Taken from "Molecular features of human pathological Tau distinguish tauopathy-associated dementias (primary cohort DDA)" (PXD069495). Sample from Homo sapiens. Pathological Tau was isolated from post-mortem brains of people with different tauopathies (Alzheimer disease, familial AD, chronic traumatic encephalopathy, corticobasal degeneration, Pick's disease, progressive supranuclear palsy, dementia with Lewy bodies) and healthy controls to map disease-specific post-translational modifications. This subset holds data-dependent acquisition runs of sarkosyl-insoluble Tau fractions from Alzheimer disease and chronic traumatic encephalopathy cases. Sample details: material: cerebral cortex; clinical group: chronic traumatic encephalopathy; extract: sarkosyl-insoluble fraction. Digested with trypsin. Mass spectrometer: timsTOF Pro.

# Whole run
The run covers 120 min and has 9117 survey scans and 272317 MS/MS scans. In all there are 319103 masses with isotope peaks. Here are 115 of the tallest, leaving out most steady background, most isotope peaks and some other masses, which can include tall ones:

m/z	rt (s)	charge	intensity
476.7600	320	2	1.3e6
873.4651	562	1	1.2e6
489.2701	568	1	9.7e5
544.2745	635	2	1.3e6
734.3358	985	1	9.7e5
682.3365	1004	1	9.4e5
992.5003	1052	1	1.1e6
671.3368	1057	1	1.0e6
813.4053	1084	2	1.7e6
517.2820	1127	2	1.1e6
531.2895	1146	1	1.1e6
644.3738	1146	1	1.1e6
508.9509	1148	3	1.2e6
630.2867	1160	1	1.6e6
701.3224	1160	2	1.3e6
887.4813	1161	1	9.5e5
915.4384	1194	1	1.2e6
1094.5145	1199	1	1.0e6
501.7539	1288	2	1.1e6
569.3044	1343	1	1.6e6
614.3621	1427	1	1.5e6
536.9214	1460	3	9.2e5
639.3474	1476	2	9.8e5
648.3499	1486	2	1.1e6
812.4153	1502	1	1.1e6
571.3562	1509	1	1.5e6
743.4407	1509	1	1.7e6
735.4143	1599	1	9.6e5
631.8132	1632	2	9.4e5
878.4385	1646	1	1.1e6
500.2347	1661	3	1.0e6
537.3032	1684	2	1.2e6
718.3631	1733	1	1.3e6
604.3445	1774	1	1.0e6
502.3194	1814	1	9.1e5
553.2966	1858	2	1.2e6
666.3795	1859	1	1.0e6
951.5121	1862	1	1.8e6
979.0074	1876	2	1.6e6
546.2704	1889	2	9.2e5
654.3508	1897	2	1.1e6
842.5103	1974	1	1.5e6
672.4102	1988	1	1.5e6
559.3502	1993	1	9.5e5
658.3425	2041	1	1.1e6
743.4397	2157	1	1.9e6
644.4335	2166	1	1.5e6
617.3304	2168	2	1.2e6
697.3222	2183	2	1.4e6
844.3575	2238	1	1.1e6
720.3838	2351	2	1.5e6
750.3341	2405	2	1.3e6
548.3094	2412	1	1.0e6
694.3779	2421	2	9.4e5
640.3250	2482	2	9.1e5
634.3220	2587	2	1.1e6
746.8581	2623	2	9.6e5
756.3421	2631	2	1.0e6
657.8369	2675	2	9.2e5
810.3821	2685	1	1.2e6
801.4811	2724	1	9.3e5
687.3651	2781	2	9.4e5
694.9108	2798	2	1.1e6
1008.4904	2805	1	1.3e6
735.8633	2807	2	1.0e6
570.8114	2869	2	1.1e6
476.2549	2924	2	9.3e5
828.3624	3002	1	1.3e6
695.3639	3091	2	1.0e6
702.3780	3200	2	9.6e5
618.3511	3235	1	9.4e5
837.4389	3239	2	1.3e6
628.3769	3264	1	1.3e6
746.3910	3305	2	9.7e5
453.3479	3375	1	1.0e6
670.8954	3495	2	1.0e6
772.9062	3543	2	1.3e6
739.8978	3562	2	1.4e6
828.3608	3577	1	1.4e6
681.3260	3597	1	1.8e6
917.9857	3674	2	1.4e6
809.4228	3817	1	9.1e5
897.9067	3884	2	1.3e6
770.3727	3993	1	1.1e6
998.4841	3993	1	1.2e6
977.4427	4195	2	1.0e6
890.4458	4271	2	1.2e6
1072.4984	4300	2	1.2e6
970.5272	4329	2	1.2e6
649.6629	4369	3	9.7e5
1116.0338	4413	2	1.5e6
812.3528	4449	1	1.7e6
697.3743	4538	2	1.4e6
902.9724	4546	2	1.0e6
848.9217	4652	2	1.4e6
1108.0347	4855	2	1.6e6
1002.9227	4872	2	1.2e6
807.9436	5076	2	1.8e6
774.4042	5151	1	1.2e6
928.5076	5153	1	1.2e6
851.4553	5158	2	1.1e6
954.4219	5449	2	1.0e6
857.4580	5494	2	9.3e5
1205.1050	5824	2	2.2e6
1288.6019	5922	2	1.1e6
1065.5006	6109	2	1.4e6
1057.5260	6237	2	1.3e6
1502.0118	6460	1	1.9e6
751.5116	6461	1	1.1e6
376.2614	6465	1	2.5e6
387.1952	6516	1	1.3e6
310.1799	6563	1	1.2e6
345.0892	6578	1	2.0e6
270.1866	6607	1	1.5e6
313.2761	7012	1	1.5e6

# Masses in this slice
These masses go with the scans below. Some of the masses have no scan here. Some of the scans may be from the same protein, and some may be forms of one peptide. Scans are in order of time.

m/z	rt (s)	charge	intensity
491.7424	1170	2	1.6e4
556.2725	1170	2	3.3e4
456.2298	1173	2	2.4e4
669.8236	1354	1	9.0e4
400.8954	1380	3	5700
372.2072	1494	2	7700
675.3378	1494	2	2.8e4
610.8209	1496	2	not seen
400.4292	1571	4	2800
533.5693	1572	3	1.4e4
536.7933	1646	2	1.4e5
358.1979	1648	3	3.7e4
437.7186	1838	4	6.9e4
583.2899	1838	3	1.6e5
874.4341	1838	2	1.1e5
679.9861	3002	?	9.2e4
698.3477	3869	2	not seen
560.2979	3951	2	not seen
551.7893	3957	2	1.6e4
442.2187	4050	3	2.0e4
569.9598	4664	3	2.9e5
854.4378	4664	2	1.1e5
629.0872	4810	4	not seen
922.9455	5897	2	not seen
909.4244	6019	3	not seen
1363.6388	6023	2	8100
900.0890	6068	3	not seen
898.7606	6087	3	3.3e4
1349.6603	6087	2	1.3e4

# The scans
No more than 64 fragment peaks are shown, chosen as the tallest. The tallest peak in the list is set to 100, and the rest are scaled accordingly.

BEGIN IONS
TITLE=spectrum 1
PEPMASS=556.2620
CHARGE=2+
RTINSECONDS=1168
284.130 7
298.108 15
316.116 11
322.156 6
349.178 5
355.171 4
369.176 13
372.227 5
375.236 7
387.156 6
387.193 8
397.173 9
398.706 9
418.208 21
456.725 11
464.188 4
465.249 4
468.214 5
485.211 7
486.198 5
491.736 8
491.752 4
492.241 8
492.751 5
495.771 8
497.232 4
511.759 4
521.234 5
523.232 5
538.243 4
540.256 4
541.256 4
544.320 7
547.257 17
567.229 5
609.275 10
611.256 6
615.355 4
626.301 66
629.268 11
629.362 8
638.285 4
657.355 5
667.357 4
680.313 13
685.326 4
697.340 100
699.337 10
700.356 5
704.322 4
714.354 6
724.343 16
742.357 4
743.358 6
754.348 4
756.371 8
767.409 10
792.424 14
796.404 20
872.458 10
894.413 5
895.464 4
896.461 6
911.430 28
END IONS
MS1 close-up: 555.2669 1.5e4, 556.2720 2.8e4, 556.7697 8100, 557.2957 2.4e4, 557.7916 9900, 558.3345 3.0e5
ID: EADVAAHQDR
P(correct): 99%
Protein: Spectrin alpha chain, non-erythrocytic 1 (SPTAN1, Q13813)
Labelled peaks: 298.11 is b3-H2O, 316.12 is b3, 349.18 is y6^2+, 397.17 is b4-H2O, 398.71 is y7^2+, 418.21 is y3, 468.21 is b5-H2O, 491.74 is y9^2+, 492.24 is y9^2+ iso1, 538.24 is y4-NH3, 547.26 is precursor-H2O^2+, 609.28 is y5-NH3, 626.30 is y5, 680.31 is y6-NH3, 697.34 is y6, 796.40 is y7, 894.41 is y8-NH3, 911.43 is y8

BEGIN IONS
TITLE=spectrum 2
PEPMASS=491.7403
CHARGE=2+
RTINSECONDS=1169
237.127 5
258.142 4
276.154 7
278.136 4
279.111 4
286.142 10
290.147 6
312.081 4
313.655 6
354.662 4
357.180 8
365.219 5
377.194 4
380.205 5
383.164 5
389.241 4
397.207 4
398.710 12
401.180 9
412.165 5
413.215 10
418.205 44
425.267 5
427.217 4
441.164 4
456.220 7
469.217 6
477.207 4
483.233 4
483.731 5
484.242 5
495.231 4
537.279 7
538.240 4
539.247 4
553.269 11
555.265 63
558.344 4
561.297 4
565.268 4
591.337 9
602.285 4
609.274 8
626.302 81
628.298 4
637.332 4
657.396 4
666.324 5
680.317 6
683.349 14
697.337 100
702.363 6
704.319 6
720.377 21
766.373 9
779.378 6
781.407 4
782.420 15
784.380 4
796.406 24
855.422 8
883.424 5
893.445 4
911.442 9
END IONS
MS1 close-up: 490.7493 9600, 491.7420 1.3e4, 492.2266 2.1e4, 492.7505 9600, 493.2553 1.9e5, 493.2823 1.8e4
Against scan 1, this peptide measures about 129.04 Da lighter. The two peak together, so the shorter may have broken off the longer in the ion source. The peaks in common include that scan's y3, y5, y6, y7, y7^2+ and y8.
ID: ADVAAHQDR
P(correct): 99%
Protein: Spectrin alpha chain, non-erythrocytic 1 (SPTAN1, Q13813)
Labelled peaks: 258.14 is a3, 278.14 is y4^2+, 286.14 is b3, 290.15 is y2, 313.66 is y5^2+, 357.18 is b4, 398.71 is y7^2+, 401.18 is y3-NH3, 418.21 is y3, 456.22 is y8^2+, 483.23 is precursor-NH3^2+, 537.28 is a6, 538.24 is y4-NH3, 555.27 is y4, 565.27 is b6, 609.27 is y5-NH3, 626.30 is y5, 680.32 is y6-NH3, 697.34 is y6, 779.38 is y7-NH3, 796.41 is y7, 911.44 is y8

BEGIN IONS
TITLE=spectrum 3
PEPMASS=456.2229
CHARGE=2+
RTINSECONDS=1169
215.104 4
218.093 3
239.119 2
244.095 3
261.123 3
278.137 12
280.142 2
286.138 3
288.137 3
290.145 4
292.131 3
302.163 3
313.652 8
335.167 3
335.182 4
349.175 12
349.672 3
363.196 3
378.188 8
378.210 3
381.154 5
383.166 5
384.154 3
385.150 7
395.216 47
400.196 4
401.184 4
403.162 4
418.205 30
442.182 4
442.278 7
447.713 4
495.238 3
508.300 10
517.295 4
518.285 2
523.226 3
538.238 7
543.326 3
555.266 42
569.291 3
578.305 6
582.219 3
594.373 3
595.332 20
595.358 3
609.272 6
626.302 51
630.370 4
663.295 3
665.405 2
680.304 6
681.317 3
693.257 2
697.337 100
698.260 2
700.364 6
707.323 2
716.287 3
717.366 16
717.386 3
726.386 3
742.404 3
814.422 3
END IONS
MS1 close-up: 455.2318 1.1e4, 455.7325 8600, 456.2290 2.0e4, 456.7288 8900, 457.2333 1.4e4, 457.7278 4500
Relative to scan 2, the neutral mass is about 71.03 Da lighter. The peaks in common include scan 2's y2, y3, y4, y4^2+, y5, y5^2+ and y6. Moved by the same mass: scan 2's b3 to 215.10 (b2 here), b4 to 286.14 (b3 here).
ID: DVAAHQDR
P(correct): 99%
Protein: Spectrin alpha chain, non-erythrocytic 1 (SPTAN1, Q13813)
Labelled peaks: 215.10 is b2, 244.10 is internal QD, 278.14 is y4^2+, 280.14 is internal AAH, 286.14 is b3, 290.15 is y2, 313.65 is y5^2+, 349.18 is y6^2+, 381.15 is internal HQD, 400.20 is y3-H2O, 401.18 is y3-NH3, 418.21 is y3, 447.71 is precursor-NH3^2+, 538.24 is y4-NH3, 555.27 is y4, 609.27 is y5-NH3, 626.30 is y5, 680.30 is y6-NH3, 697.34 is y6

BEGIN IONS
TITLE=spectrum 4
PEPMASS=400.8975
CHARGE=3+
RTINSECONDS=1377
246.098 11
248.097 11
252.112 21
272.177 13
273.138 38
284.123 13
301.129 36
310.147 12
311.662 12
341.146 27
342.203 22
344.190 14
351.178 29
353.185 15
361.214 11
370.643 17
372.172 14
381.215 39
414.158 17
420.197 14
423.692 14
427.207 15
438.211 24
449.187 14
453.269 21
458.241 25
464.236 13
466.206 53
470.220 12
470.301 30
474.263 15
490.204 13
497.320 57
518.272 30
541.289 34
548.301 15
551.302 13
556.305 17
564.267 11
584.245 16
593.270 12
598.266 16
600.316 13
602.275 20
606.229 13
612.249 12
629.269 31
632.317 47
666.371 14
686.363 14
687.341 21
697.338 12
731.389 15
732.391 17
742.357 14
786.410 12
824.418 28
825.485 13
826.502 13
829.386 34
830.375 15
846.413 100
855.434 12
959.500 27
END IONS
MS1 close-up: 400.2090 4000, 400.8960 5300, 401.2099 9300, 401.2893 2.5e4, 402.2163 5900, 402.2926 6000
ID: KLIDVNHYAK
P(correct): 99%
Protein: Spectrin alpha chain, non-erythrocytic 1 (SPTAN1, Q13813)
Labelled peaks: 342.20 is b6^2+, 351.18 is internal VNH, 381.22 is y3, 453.27 is b4-NH3, 466.21 is internal DVNH, 470.30 is b4, 518.27 is y4, 632.32 is y5, 731.39 is y6, 829.39 is y7-NH3, 846.41 is y7, 959.50 is y8

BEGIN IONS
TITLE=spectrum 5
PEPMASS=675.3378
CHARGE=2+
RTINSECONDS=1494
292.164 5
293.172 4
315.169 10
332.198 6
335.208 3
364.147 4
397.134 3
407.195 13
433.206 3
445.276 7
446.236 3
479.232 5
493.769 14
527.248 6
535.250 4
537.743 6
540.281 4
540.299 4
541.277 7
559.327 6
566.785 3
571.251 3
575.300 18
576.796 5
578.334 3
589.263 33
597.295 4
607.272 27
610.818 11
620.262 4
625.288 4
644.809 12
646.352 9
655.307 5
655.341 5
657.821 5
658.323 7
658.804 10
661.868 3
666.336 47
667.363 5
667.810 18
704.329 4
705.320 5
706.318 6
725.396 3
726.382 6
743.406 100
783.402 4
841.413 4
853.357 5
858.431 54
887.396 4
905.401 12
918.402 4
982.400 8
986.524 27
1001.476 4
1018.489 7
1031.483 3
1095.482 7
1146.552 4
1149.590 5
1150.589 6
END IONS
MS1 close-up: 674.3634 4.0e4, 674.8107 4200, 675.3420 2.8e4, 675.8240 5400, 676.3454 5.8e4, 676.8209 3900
ID: EAYKDPSNLQGK
P(correct): 99%
Protein: Spectrin alpha chain, non-erythrocytic 1 (SPTAN1, Q13813)
Labelled peaks: 292.16 is internal YK, 315.17 is y3-NH3, 332.20 is y3, 364.15 is b3, 407.20 is internal YKD, 445.28 is y4, 493.77 is y9^2+, 540.28 is internal PSNLQ, 559.33 is y5, 566.79 is y10-NH3^2+, 575.30 is y10^2+, 589.26 is b5-H2O, 607.27 is b5, 610.82 is y11^2+, 646.35 is y6, 666.34 is precursor-H2O^2+, 704.33 is b6, 725.40 is y7-H2O, 726.38 is y7-NH3, 743.41 is y7, 841.41 is y8-NH3, 858.43 is y8, 887.40 is b8-H2O, 905.40 is b8, 986.52 is y9, 1001.48 is b9-NH3, 1018.49 is b9, 1146.55 is b10, 1149.59 is y10, 1150.59 is y10 iso1

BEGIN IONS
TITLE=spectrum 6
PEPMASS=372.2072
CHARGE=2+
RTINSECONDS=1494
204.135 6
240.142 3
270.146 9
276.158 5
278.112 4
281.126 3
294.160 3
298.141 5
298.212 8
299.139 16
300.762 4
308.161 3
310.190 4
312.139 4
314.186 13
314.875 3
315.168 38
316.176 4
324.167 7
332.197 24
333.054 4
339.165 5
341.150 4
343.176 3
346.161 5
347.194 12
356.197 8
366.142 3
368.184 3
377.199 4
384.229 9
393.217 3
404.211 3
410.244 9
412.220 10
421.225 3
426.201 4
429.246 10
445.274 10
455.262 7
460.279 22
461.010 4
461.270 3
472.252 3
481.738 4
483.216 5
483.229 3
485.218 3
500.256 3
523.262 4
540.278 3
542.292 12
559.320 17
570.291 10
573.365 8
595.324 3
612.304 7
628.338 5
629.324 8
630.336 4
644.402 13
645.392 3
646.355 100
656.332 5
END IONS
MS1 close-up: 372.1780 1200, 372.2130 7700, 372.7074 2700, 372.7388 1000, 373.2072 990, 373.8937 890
Compared with scan 5, this peptide measures about 606.26 Da lighter. Recurring here: scan 5's y3, y4, y5 and y6. Shifted by that mass: scan 5's b8 to 299.14 (b3 here), b9 to 412.22 (b4 here), b10 to 540.28 (b5 here).
ID: PSNLQGK
P(correct): 98%
Protein: Spectrin alpha chain, non-erythrocytic 1 (SPTAN1, Q13813)
Labelled peaks: 204.14 is y2, 281.13 is b3-H2O, 299.14 is b3, 315.17 is y3-NH3, 332.20 is y3, 384.23 is a4, 412.22 is b4, 445.27 is y4, 540.28 is b5, 542.29 is y5-NH3, 559.32 is y5, 628.34 is y6-H2O, 629.32 is y6-NH3, 646.36 is y6

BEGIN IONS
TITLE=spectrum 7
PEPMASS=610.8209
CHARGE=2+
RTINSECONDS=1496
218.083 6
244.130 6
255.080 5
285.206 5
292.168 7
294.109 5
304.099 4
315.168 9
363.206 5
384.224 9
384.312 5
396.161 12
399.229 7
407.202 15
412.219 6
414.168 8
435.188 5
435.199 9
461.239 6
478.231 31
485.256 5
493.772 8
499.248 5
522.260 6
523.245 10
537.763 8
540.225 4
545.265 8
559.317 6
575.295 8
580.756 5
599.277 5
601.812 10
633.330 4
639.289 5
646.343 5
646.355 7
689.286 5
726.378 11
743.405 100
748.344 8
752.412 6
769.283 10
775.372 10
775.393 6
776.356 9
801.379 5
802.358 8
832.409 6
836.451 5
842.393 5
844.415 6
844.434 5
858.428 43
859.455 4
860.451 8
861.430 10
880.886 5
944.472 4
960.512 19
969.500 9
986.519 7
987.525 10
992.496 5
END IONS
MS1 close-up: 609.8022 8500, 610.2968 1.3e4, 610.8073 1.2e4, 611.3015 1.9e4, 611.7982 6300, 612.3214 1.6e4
Compared with scan 5, the neutral mass is about 129.03 Da lighter. Recurring here: that scan's y5, y6, y7, y8, y9, y9^2+ and y10^2+. Moved by the same mass: scan 5's b5 to 478.23 (b4 here), b8 to 776.36 (b7 here).
ID: AYKDPSNLQGK
P(correct): 99%
Protein: Spectrin alpha chain, non-erythrocytic 1 (SPTAN1, Q13813)
Labelled peaks: 244.13 is internal KD, 292.17 is internal YK, 315.17 is y3-NH3, 363.21 is b3, 412.22 is internal PSNL, 478.23 is b4, 485.26 is y9-NH3^2+, 493.77 is y9^2+, 537.76 is b10^2+, 559.32 is y5, 575.30 is y10^2+, 601.81 is precursor-H2O^2+, 646.36 is y6, 726.38 is y7-NH3, 743.41 is y7, 776.36 is b7, 858.43 is y8, 969.50 is y9-NH3, 986.52 is y9

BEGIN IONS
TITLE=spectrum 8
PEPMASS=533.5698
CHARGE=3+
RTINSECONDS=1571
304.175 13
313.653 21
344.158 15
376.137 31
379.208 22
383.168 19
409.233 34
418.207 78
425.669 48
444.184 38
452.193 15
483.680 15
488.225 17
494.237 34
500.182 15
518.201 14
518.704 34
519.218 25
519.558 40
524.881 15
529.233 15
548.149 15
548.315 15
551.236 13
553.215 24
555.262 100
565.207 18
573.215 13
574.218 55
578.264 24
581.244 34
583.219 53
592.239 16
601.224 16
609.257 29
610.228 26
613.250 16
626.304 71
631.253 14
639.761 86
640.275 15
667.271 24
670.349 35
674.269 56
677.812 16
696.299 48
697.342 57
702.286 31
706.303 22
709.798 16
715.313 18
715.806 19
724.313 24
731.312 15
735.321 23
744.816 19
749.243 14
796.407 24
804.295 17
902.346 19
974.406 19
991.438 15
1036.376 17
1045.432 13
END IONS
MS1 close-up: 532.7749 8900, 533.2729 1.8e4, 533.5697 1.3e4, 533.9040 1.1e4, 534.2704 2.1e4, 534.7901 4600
Compared with scan 1, this peptide measures about 487.18 Da heavier. The peaks in common include that scan's y3, y5, y6 and y7.
ID: HALLEADVAAHQDR plus an iron(III) ion in place of three protons (+52.911 Da), site not determined
P(correct): 90%
Protein: Spectrin alpha chain, non-erythrocytic 1 (SPTAN1, Q13813)
Labelled peaks: 304.18 is b3-H2O, 313.65 is y5^2+, 379.21 is internal VAAH, 418.21 is y3, 452.19 is internal AHQD, 518.20 is y9^2+, 555.26 is y4, 626.30 is y5, 697.34 is y6, 731.31 is y13^2+, 796.41 is y7, 902.35 is b8

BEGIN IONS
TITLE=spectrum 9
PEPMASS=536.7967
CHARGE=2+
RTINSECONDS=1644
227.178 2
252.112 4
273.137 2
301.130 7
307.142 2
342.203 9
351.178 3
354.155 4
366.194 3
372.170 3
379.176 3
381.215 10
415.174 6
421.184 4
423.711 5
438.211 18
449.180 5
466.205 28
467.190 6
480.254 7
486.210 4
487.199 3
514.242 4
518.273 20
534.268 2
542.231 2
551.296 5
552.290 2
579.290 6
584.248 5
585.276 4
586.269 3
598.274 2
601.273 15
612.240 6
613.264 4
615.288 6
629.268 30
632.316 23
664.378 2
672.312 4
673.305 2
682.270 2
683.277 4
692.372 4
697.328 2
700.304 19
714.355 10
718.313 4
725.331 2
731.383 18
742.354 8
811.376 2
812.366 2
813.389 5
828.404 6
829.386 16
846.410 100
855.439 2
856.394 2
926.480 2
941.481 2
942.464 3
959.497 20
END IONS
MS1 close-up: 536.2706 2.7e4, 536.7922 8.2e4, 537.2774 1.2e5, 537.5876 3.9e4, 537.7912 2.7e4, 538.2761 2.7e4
Relative to scan 4, the neutral mass is about 128.09 Da lighter. The peaks in common include scan 4's y3, y4, y5, y6, y7 and y8. Moved by the same mass: scan 4's b4 to 342.20 (b3 here).
ID: LIDVNHYAK
P(correct): 99%
Protein: Spectrin alpha chain, non-erythrocytic 1 (SPTAN1, Q13813)
Labelled peaks: 227.18 is b2, 252.11 is internal NH, 273.14 is internal HY-CO, 301.13 is internal HY, 342.20 is b3, 351.18 is internal VNH, 366.19 is y6^2+, 372.17 is internal HYA, 381.22 is y3, 415.17 is internal NHY, 423.71 is y7^2+, 466.21 is internal DVNH, 480.25 is y8^2+, 486.21 is internal NHYA, 514.24 is internal VNHY, 518.27 is y4, 615.29 is y5-NH3, 632.32 is y5, 664.38 is a6, 692.37 is b6, 714.36 is y6-NH3, 731.38 is y6, 828.40 is y7-H2O, 829.39 is y7-NH3, 846.41 is y7, 855.44 is b7, 926.48 is b8, 941.48 is y8-H2O, 942.46 is y8-NH3, 959.50 is y8

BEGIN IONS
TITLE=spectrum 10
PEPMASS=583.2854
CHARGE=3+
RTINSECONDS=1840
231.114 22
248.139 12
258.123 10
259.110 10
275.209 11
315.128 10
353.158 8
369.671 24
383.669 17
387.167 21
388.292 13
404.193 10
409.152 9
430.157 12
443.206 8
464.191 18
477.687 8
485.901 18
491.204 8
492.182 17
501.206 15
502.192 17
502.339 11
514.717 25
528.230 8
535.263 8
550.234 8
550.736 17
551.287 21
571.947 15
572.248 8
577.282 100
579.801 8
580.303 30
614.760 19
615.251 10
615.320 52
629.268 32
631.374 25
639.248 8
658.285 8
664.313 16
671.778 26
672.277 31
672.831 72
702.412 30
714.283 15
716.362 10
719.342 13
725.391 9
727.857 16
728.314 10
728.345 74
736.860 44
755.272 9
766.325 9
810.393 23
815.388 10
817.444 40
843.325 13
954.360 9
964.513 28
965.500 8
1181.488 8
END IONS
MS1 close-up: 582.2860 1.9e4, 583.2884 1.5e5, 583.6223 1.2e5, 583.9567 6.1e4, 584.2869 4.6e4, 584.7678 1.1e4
ID: QFQDAGHFDAENIKK
P(correct): 99%
Protein: Spectrin alpha chain, non-erythrocytic 1 (SPTAN1, Q13813)
Labelled peaks: 248.14 is a2, 258.12 is b2-H2O, 259.11 is b2-NH3, 275.21 is y2, 315.13 is internal QDA, 383.67 is b7-H2O^2+, 387.17 is b3-NH3, 388.29 is y3, 404.19 is b3, 430.16 is internal DAEN, 501.21 is b4-H2O, 502.19 is b4-NH3, 502.34 is y4, 514.72 is b9-H2O^2+, 550.23 is b10-H2O^2+, 551.29 is y9^2+, 572.25 is b5-H2O, 577.28 is precursor-H2O^3+, 579.80 is y10^2+, 614.76 is b11-H2O^2+, 615.25 is b11-NH3^2+, 615.32 is y11^2+, 629.27 is b6-H2O, 631.37 is y5, 664.31 is y12-NH3^2+, 671.78 is b12-H2O^2+, 672.28 is b12-NH3^2+, 672.83 is y12^2+, 702.41 is y6, 727.86 is y13-H2O^2+, 728.31 is b13-H2O^2+, 728.35 is y13-NH3^2+, 736.86 is y13^2+, 766.33 is b7-H2O, 810.39 is y14^2+, 817.44 is y7, 964.51 is y8

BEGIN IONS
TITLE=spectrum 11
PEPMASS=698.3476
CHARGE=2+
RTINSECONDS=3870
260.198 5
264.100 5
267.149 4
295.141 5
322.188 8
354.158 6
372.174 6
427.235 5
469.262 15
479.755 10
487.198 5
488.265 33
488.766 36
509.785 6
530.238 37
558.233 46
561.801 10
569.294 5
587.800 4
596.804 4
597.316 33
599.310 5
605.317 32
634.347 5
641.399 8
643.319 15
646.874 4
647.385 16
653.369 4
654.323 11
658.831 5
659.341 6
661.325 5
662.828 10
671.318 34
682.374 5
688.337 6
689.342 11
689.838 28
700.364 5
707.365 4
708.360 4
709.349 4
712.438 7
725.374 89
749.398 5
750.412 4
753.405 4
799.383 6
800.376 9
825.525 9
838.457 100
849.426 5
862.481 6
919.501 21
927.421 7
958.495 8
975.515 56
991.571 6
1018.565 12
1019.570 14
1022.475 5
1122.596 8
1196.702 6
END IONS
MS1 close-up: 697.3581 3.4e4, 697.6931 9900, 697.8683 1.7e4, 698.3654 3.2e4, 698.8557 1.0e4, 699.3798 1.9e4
ID: ADSFHLQQFFR
P(correct): 99%
Protein: Spectrin alpha chain, non-erythrocytic 1 (SPTAN1, Q13813)
Labelled peaks: 322.19 is y2, 469.26 is y3, 479.76 is y7-NH3^2+, 487.20 is internal DSFH, 488.27 is y7^2+, 488.77 is y7^2+ iso1, 530.24 is a5, 558.23 is b5, 561.80 is y8^2+, 596.80 is y9-NH3^2+, 597.32 is y4, 605.32 is y9^2+, 643.32 is a6, 654.32 is y10-NH3^2+, 662.83 is y10^2+, 671.32 is b6, 689.34 is precursor-H2O^2+, 689.84 is precursor-NH3^2+, 708.36 is y5-NH3, 725.37 is y5, 799.38 is b7, 838.46 is y6, 927.42 is b8, 958.50 is y7-NH3, 975.52 is y7, 1122.60 is y8

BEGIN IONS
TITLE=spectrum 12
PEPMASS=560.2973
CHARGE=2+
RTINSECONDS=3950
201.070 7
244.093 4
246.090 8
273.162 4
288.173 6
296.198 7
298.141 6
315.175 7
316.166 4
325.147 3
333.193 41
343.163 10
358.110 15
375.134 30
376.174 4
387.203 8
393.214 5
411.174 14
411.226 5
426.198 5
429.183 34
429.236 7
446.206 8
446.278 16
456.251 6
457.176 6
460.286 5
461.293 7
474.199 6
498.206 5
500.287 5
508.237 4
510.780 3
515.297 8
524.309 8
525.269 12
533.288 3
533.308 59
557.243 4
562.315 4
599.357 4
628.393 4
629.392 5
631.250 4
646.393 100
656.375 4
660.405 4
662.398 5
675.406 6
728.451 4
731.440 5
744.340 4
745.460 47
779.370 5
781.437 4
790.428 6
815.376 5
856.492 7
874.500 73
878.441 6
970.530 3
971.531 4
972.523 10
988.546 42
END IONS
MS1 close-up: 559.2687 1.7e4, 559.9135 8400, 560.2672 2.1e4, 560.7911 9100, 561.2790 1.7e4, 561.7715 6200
ID: MNEVISLWK
P(correct): 99%
Protein: Spectrin alpha chain, non-erythrocytic 1 (SPTAN1, Q13813)
Labelled peaks: 244.09 is internal NE, 246.09 is b2, 316.17 is y2-NH3, 333.19 is y2, 343.16 is internal NEV, 358.11 is b3-NH3, 375.13 is b3, 387.20 is internal SLW, 429.24 is y7-NH3^2+, 446.21 is a4, 446.28 is y3, 457.18 is b4-NH3, 474.20 is b4, 500.29 is internal ISLW, 515.30 is y4-H2O, 533.31 is y4, 628.39 is y5-H2O, 646.39 is y5, 745.46 is y6, 856.49 is y7-H2O, 874.50 is y7, 970.53 is y8-H2O, 971.53 is y8-NH3, 988.55 is y8

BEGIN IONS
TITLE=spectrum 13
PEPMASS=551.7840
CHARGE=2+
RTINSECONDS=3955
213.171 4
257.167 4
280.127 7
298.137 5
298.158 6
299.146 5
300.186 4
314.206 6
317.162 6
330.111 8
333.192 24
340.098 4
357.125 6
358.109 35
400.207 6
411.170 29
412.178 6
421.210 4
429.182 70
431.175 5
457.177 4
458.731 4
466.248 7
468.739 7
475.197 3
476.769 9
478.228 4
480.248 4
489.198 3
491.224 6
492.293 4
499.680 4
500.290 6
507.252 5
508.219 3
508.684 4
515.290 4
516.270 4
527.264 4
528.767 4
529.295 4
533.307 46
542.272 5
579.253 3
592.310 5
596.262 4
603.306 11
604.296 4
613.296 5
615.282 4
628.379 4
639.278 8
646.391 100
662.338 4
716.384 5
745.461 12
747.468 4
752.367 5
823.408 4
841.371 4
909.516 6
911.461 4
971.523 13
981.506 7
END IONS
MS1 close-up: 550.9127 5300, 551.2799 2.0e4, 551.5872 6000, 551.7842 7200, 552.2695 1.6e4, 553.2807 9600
Against scan 12, the neutral mass is about 17.03 Da lighter. The peaks in common include scan 12's y2, y4, y5 and y6. Moved by the same mass: scan 12's b3 to 358.11, b4 to 457.18, y8 to 971.52.
ID: MN(-17.03)EVISLWK
P(correct): 70%
Not ruled out: anything else, 30%
Protein: Spectrin alpha chain, non-erythrocytic 1 (SPTAN1, Q13813), if the peptide is right
Labelled peaks: 314.21 is internal ISL, 330.11 is a3, 333.19 is y2, 340.10 is b3-H2O, 358.11 is b3, 429.18 is a4, 457.18 is b4, 500.29 is internal ISLW, 515.29 is y4-H2O, 533.31 is y4, 628.38 is y5-H2O, 639.28 is b6-H2O, 646.39 is y5, 745.46 is y6, 752.37 is b7-H2O, 971.52 is y8

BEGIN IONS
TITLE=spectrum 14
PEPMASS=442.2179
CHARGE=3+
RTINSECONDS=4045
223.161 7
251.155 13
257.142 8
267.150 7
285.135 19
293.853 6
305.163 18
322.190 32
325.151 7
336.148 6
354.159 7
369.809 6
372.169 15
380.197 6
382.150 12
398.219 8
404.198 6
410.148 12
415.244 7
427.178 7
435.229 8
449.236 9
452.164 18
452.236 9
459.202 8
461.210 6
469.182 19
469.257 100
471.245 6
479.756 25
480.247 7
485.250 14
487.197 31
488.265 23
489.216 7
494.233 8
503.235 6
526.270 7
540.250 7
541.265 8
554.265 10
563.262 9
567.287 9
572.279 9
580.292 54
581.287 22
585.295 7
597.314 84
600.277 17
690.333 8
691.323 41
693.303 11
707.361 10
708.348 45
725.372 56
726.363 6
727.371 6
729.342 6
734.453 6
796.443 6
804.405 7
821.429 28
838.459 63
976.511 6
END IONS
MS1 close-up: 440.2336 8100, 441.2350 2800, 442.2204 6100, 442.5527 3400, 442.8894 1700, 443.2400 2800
Relative to scan 11, the neutral mass is about 71.05 Da lighter. Recurring here: scan 11's y2, y3, y4, y5, y6 and y7^2+. Shifted by that mass: that scan's b5 to 487.20 (b4 here), b6 to 600.28 (b5 here).
ID: DSFHLQQFFR
P(correct): 99%
Protein: Spectrin alpha chain, non-erythrocytic 1 (SPTAN1, Q13813)
Labelled peaks: 257.14 is internal FH-CO, 285.14 is internal FH, 305.16 is y2-NH3, 322.19 is y2, 354.16 is internal SFH-H2O, 372.17 is internal SFH, 398.22 is internal FHL, 452.24 is y3-NH3, 459.20 is a4, 469.18 is b4-H2O, 469.26 is y3, 479.76 is y7-NH3^2+, 485.25 is internal SFHL, 487.20 is b4, 488.27 is y7^2+, 580.29 is y4-NH3, 597.31 is y4, 600.28 is b5, 708.35 is y5-NH3, 725.37 is y5, 821.43 is y6-NH3, 838.46 is y6

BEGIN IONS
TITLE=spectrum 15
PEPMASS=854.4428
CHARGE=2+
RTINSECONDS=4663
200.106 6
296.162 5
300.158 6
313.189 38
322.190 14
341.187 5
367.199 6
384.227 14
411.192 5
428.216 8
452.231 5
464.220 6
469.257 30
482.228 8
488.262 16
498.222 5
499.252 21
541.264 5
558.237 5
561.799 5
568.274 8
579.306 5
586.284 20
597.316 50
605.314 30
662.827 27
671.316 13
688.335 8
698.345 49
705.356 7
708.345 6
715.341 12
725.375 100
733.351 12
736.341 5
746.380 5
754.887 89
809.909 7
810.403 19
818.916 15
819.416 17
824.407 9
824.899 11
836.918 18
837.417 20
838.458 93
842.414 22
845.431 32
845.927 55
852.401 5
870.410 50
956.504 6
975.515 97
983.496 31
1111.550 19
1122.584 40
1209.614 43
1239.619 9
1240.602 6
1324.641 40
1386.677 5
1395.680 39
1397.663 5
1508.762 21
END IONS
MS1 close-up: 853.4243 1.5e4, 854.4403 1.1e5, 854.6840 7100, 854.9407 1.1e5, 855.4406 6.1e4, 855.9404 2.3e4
Against scan 11, the neutral mass is about 312.19 Da heavier. Shared peaks include that scan's y5, y6, y7, y7^2+, y8, y8^2+, y9^2+ and y10^2+. Moved by the same mass: that scan's b5 to 870.41 (b8 here), b6 to 983.50 (b9 here), b7 to 1111.55 (b10 here), b8 to 1239.62 (b11 here).
ID: AQLADSFHLQQFFR
P(correct): 99%
Protein: Spectrin alpha chain, non-erythrocytic 1 (SPTAN1, Q13813)
Labelled peaks: 200.11 is b2, 296.16 is b3-NH3, 300.16 is internal LAD, 313.19 is b3, 322.19 is y2, 367.20 is b4-NH3, 384.23 is b4, 428.22 is internal QLAD, 452.23 is y3-NH3, 469.26 is y3, 482.23 is b5-NH3, 488.26 is y7^2+, 499.25 is b5, 561.80 is y8^2+, 568.27 is b6-H2O, 579.31 is y4-H2O, 586.28 is b6, 597.32 is y4, 605.31 is y9^2+, 662.83 is y10^2+, 698.35 is y11^2+, 705.36 is a7, 708.35 is y5-NH3, 715.34 is b7-H2O, 725.38 is y5, 733.35 is b7, 746.38 is y12-NH3^2+, 754.89 is y12^2+, 809.91 is y13-H2O^2+, 810.40 is y13-NH3^2+, 818.92 is y13^2+, 819.42 is y13^2+ iso1, 838.46 is y6, 842.41 is a8, 845.43 is precursor-H2O^2+, 845.93 is precursor-NH3^2+, 852.40 is b8-H2O, 870.41 is b8, 975.52 is y7, 983.50 is b9, 1111.55 is b10, 1122.58 is y8, 1209.61 is y9, 1239.62 is b11, 1324.64 is y10, 1386.68 is b12, 1395.68 is y11, 1508.76 is y12

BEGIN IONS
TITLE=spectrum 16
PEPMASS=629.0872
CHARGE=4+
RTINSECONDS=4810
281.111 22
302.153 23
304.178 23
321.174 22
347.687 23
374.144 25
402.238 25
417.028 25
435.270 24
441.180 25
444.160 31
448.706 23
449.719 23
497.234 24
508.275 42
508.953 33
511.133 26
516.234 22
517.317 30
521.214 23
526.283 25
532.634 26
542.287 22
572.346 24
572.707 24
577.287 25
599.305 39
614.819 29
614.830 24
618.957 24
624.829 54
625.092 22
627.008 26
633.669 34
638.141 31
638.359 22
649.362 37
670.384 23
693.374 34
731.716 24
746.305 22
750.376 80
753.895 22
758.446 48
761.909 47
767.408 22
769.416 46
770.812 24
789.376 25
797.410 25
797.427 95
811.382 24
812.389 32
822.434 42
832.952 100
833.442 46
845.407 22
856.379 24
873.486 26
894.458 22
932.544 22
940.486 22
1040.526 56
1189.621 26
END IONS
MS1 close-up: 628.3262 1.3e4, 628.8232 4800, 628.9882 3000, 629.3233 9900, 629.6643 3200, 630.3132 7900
ID: HALLEADVAAHQDRIDGITIQAR
P(correct): 90%
Protein: Spectrin alpha chain, non-erythrocytic 1 (SPTAN1, Q13813)
Labelled peaks: 304.18 is b3-H2O, 435.27 is b4, 508.28 is y13^3+, 624.83 is precursor-NH3^4+, 627.01 is y17^3+, 693.37 is y12^2+, 750.38 is b7, 758.45 is y7, 761.91 is y13^2+, 797.43 is y14^2+, 832.95 is y15^2+, 873.49 is y8

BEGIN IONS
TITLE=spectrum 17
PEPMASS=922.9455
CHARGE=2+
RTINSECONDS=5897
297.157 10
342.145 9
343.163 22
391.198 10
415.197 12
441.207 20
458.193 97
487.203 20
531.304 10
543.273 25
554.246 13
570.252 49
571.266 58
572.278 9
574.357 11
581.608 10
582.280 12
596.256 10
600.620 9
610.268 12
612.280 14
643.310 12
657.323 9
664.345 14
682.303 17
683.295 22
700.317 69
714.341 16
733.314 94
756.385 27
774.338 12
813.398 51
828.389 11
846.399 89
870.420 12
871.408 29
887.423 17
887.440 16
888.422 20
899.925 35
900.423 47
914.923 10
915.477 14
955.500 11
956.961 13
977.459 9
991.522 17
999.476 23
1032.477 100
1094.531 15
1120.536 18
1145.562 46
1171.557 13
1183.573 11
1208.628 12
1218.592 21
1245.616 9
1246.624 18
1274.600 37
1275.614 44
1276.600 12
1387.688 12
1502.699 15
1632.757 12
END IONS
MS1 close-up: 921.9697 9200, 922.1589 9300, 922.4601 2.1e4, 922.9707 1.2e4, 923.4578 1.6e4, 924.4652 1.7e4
ID: NVEDIELWLYEVEGH
P(correct): 99%
Protein: Spectrin alpha chain, non-erythrocytic 1 (SPTAN1, Q13813)
Labelled peaks: 342.15 is y3, 343.16 is b3, 441.21 is y4, 458.19 is b4, 487.20 is internal EDIE, 543.27 is a5, 554.25 is b5-NH3, 570.25 is y5, 571.27 is b5, 682.30 is b6-H2O, 683.30 is b6-NH3, 700.32 is b6, 733.31 is y6, 813.40 is b7, 828.39 is y7-H2O, 846.40 is y7, 999.48 is b8, 1032.48 is y8, 1094.53 is b9-H2O, 1145.56 is y9, 1274.60 is y10, 1275.61 is b10, 1387.69 is y11, 1502.70 is y12, 1632.76 is b13

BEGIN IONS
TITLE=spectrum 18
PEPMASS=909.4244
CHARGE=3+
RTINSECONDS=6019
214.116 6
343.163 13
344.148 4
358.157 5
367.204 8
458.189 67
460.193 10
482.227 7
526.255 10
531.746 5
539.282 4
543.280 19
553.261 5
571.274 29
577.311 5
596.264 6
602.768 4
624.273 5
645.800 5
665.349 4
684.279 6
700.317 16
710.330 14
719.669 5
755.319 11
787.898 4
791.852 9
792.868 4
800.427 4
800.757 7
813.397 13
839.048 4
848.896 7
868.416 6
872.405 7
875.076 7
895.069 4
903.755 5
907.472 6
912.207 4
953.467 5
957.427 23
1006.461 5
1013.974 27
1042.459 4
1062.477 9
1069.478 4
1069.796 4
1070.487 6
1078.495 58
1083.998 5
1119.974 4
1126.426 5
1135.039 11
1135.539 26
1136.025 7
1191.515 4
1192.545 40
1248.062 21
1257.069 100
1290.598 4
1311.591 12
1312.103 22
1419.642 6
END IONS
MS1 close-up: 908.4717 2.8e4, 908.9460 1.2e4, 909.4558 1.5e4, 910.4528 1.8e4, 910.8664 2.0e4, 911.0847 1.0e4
Relative to scan 17, the neutral mass is about 881.37 Da heavier. Shared peaks include scan 17's b3, b4, b5, b6 and b7.
ID: NVEDIELW(+31.99)LYEVEGHLASDDYGK
P(correct): 85%
Not ruled out: anything else, 15%
Protein: Spectrin alpha chain, non-erythrocytic 1 (SPTAN1, Q13813)
Labelled peaks: 214.12 is b2, 343.16 is b3, 344.15 is internal VED, 367.20 is y3, 458.19 is b4, 482.23 is y4, 531.75 is y10^2+, 543.28 is a5, 553.26 is b5-H2O, 571.27 is b5, 596.26 is y11^2+, 645.80 is y12^2+, 684.28 is y6, 700.32 is b6, 710.33 is y13^2+, 755.32 is y7, 791.85 is y14^2+, 813.40 is b7, 868.42 is y8, 903.76 is precursor-NH3^3+, 957.43 is y16^2+, 1013.97 is y17^2+, 1062.48 is y10, 1069.48 is y18-H2O^2+, 1078.50 is y18^2+, 1135.04 is y19^2+, 1135.54 is y19^2+ iso1, 1191.52 is y11, 1192.55 is y20^2+, 1248.06 is y21-H2O^2+, 1257.07 is y21^2+, 1290.60 is y12, 1419.64 is y13

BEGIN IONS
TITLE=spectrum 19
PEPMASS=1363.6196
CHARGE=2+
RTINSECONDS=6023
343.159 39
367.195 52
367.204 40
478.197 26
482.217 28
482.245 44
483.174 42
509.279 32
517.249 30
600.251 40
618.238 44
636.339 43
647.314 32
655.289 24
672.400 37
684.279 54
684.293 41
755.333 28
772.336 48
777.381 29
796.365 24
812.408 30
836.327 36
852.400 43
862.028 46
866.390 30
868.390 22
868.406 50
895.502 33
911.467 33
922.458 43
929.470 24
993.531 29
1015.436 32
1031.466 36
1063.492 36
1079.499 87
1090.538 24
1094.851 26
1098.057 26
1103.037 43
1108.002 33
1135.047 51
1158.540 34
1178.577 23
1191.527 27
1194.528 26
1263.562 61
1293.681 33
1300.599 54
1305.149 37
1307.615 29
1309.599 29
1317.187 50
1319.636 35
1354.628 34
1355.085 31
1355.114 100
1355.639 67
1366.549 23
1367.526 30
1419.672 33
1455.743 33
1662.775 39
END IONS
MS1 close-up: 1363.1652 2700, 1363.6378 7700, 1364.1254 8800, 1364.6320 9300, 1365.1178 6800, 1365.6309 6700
ID: NVEDIELW(+31.99)LYEVEGHLASDDYGK
P(correct): 40%
Not ruled out: anything else, 60%
Protein: Spectrin alpha chain, non-erythrocytic 1 (SPTAN1, Q13813), if the peptide is right
Labelled peaks: 343.16 is b3, 367.20 is y3, 482.22 is y4, 684.28 is y6, 755.33 is y7, 796.37 is b7-NH3, 868.41 is y8, 1031.47 is b8, 1135.05 is y19^2+, 1191.53 is y11, 1307.62 is b10, 1354.63 is precursor-H2O^2+, 1355.11 is precursor-NH3^2+

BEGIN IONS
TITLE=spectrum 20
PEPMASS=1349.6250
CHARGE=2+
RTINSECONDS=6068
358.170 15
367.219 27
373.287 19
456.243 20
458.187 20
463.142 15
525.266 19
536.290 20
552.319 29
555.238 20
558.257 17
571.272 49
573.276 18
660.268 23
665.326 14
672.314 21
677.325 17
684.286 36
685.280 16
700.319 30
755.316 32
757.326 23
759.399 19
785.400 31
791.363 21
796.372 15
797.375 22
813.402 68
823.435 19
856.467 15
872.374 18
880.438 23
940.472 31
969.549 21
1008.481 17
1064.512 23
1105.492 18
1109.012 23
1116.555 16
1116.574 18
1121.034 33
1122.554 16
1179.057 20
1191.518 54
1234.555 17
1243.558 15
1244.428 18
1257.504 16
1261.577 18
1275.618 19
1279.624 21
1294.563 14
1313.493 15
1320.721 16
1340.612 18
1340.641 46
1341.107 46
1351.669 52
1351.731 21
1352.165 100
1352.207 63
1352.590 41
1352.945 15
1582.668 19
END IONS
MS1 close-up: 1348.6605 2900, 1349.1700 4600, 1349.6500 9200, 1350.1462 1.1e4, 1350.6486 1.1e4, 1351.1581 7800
ID: NVEDIELW(+3.99)LYEVEGHLASDDYGK
P(correct): 40%
Not ruled out: anything else, 60%
Protein: Spectrin alpha chain, non-erythrocytic 1 (SPTAN1, Q13813), if the peptide is right
Labelled peaks: 458.19 is b4, 571.27 is b5, 672.31 is a6, 684.29 is y6, 700.32 is b6, 755.32 is y7, 785.40 is a7, 796.37 is b7-NH3, 813.40 is b7, 1064.51 is y18^2+, 1109.01 is b19^2+, 1116.56 is b9, 1121.03 is y19^2+, 1191.52 is y11, 1234.56 is y21-NH3^2+, 1279.62 is b10, 1340.61 is precursor-H2O^2+, 1341.11 is precursor-NH3^2+

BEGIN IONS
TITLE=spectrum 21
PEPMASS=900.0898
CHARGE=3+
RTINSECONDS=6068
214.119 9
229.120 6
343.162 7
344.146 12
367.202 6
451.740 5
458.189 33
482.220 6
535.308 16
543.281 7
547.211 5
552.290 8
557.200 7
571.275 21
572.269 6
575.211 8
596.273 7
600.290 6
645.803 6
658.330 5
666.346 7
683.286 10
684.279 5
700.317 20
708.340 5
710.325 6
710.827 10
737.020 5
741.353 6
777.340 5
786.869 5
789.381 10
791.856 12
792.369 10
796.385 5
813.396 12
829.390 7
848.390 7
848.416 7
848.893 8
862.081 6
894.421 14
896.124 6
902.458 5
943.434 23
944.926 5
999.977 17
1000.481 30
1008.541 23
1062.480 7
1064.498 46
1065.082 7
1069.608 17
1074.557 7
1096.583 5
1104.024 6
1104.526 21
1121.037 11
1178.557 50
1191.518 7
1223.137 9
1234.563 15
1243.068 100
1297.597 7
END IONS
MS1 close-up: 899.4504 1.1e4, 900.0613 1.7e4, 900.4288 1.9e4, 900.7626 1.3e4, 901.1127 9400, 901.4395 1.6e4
Compared with scan 18, the neutral mass is about 28.00 Da lighter. Recurring here: scan 18's y4, y6, y10, y11, y11^2+, y12^2+, y13^2+ and y14^2+. Moved by the same mass, divided by the ion's charge: scan 18's y16^2+ to 943.43, y17^2+ to 999.98, y18^2+ to 1064.50, y19^2+ to 1121.04, y20^2+ to 1178.56.
ID: NVEDIELW(+3.99)LYEVEGHLASDDYGK
P(correct): 90%
Protein: Spectrin alpha chain, non-erythrocytic 1 (SPTAN1, Q13813)
Labelled peaks: 214.12 is b2, 229.12 is internal VE, 343.16 is b3, 344.15 is internal VED, 367.20 is y3, 458.19 is b4, 482.22 is y4, 543.28 is a5, 571.28 is b5, 596.27 is y11^2+, 645.80 is y12^2+, 683.29 is b6-NH3, 684.28 is y6, 700.32 is b6, 710.33 is y13^2+, 791.86 is y14^2+, 796.39 is b7-NH3, 813.40 is b7, 848.39 is y15^2+, 848.89 is y15^2+ iso1, 862.08 is y22^3+, 894.42 is precursor-NH3^3+, 943.43 is y16^2+, 999.98 is y17^2+, 1000.48 is y17^2+ iso1, 1062.48 is y10, 1064.50 is y18^2+, 1121.04 is y19^2+, 1178.56 is y20^2+, 1191.52 is y11, 1234.56 is y21-NH3^2+, 1243.07 is y21^2+

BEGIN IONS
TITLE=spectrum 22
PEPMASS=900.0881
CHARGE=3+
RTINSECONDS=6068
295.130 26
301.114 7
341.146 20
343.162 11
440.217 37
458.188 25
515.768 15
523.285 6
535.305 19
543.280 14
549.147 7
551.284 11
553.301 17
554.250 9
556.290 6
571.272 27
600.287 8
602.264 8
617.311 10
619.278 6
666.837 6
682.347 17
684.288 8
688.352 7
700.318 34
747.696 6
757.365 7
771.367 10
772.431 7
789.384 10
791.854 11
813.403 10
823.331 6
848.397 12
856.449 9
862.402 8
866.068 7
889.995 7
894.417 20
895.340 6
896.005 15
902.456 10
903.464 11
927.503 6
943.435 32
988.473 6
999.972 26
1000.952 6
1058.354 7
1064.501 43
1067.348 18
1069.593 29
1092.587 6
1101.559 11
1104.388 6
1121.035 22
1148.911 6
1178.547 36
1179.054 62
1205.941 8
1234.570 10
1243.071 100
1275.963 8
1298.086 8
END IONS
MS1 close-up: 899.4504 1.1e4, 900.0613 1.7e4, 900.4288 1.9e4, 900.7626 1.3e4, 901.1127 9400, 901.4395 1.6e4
ID: NVEDIELW(+3.99)LYEVEGHLASDDYGK
P(correct): 40%
Not ruled out: anything else, 60%
Protein: Spectrin alpha chain, non-erythrocytic 1 (SPTAN1, Q13813), if the peptide is right
Labelled peaks: 343.16 is b3, 458.19 is b4, 543.28 is a5, 554.25 is b5-NH3, 571.27 is b5, 684.29 is y6, 700.32 is b6, 791.85 is y14^2+, 813.40 is b7, 848.40 is y15^2+, 894.42 is precursor-NH3^3+, 943.44 is y16^2+, 999.97 is y17^2+, 1064.50 is y18^2+, 1121.04 is y19^2+, 1178.55 is y20^2+, 1179.05 is y20^2+ iso1, 1234.57 is y21-NH3^2+, 1243.07 is y21^2+

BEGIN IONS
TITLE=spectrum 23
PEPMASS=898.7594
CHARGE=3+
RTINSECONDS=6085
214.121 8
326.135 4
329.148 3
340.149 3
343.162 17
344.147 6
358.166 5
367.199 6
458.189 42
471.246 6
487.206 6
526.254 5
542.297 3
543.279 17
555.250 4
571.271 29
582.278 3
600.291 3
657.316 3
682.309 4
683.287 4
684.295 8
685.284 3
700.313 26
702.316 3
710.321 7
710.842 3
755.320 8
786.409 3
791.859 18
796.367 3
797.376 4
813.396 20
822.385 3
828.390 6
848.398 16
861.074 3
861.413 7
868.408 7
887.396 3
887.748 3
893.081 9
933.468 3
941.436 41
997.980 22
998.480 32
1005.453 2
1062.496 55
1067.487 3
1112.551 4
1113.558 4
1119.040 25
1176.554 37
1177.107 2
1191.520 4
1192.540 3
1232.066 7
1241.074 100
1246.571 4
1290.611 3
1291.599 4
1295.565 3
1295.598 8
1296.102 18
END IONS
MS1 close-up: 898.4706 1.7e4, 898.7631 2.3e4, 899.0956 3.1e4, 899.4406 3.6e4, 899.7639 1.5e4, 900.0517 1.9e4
Against scan 21, this peptide measures about 3.99 Da lighter. The peaks in common include that scan's b7, y3, y6, y10, y11, y13^2+, y14^2+ and y15^2+. Moved by the same mass, divided by the ion's charge: that scan's y16^2+ to 941.44, y17^2+ to 997.98, y19^2+ to 1119.04, y20^2+ to 1176.55, y21^2+ to 1241.07.
ID: NVEDIELWLYEVEGHLASDDYGK
P(correct): 99%
Protein: Spectrin alpha chain, non-erythrocytic 1 (SPTAN1, Q13813)
Labelled peaks: 214.12 is b2, 326.14 is b3-NH3, 343.16 is b3, 344.15 is internal VED, 367.20 is y3, 458.19 is b4, 471.25 is internal DIEL, 487.21 is internal EDIE, 542.30 is internal IELW, 543.28 is a5, 571.27 is b5, 682.31 is b6-H2O, 683.29 is b6-NH3, 684.30 is y6, 700.31 is b6, 710.32 is y13^2+, 755.32 is y7, 791.86 is y14^2+, 796.37 is b7-NH3, 813.40 is b7, 848.40 is y15^2+, 868.41 is y8, 893.08 is precursor-NH3^3+, 941.44 is y16^2+, 997.98 is y17^2+, 998.48 is y17^2+ iso1, 1005.45 is y9, 1062.50 is y10, 1112.55 is b9, 1113.56 is b9 iso1, 1119.04 is y19^2+, 1176.55 is y20^2+, 1191.52 is y11, 1232.07 is y21-H2O^2+, 1241.07 is y21^2+, 1290.61 is y12

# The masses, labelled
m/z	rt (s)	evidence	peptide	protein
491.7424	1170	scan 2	ADVAAHQDR	SPTAN1
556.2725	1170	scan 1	EADVAAHQDR	SPTAN1
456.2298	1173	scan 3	DVAAHQDR	SPTAN1
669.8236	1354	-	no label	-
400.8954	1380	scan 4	KLIDVNHYAK	SPTAN1
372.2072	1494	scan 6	PSNLQGK	SPTAN1
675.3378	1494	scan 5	EAYKDPSNLQGK	SPTAN1
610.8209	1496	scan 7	AYKDPSNLQGK	SPTAN1
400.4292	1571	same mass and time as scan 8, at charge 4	HALLEADVAAHQDR with an iron(III) ion in place of three protons (+52.911 Da) (unlocalised)	SPTAN1
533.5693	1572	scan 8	HALLEADVAAHQDR plus an iron(III) ion in place of three protons (+52.911 Da), site not determined	SPTAN1
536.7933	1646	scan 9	LIDVNHYAK	SPTAN1
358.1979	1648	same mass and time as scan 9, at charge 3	LIDVNHYAK	SPTAN1
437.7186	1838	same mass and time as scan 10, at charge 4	QFQDAGHFDAENIKK	SPTAN1
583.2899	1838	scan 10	QFQDAGHFDAENIKK	SPTAN1
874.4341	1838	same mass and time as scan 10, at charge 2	QFQDAGHFDAENIKK	SPTAN1
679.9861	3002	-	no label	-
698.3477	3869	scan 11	ADSFHLQQFFR	SPTAN1
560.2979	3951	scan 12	MNEVISLWK	SPTAN1
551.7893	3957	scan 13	MN(-17.03)EVISLWK (uncertain)	SPTAN1, if the peptide is right
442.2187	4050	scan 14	DSFHLQQFFR	SPTAN1
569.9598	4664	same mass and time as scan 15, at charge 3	AQLADSFHLQQFFR	SPTAN1
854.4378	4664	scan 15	AQLADSFHLQQFFR	SPTAN1
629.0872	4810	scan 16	HALLEADVAAHQDRIDGITIQAR	SPTAN1
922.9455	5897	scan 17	NVEDIELWLYEVEGH	SPTAN1
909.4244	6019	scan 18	NVEDIELW(+31.99)LYEVEGHLASDDYGK	SPTAN1
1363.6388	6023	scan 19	NVEDIELW(+31.99)LYEVEGHLASDDYGK (only a guess)	SPTAN1, if the peptide is right
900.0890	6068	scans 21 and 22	NVEDIELW(+3.99)LYEVEGHLASDDYGK	SPTAN1
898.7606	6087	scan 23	NVEDIELWLYEVEGHLASDDYGK	SPTAN1
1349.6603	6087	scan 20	NVEDIELW(+3.99)LYEVEGHLASDDYGK (only a guess)	SPTAN1, if the peptide is right

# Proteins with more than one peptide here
- Scans 1, 2, 3, 4, 5, 6, 7, 8, 9, 10, 11, 12, 14, 15, 16, 17, 18, 21 and 23: 17 peptides of Spectrin alpha chain, non-erythrocytic 1 (SPTAN1, Q13813). These scans cover residues 567-580, 599-610, 637-646, 653-661, 686-708 and 720-757 of its 2472 residues. Scans 13, 19, 20 and 22 may belong here too.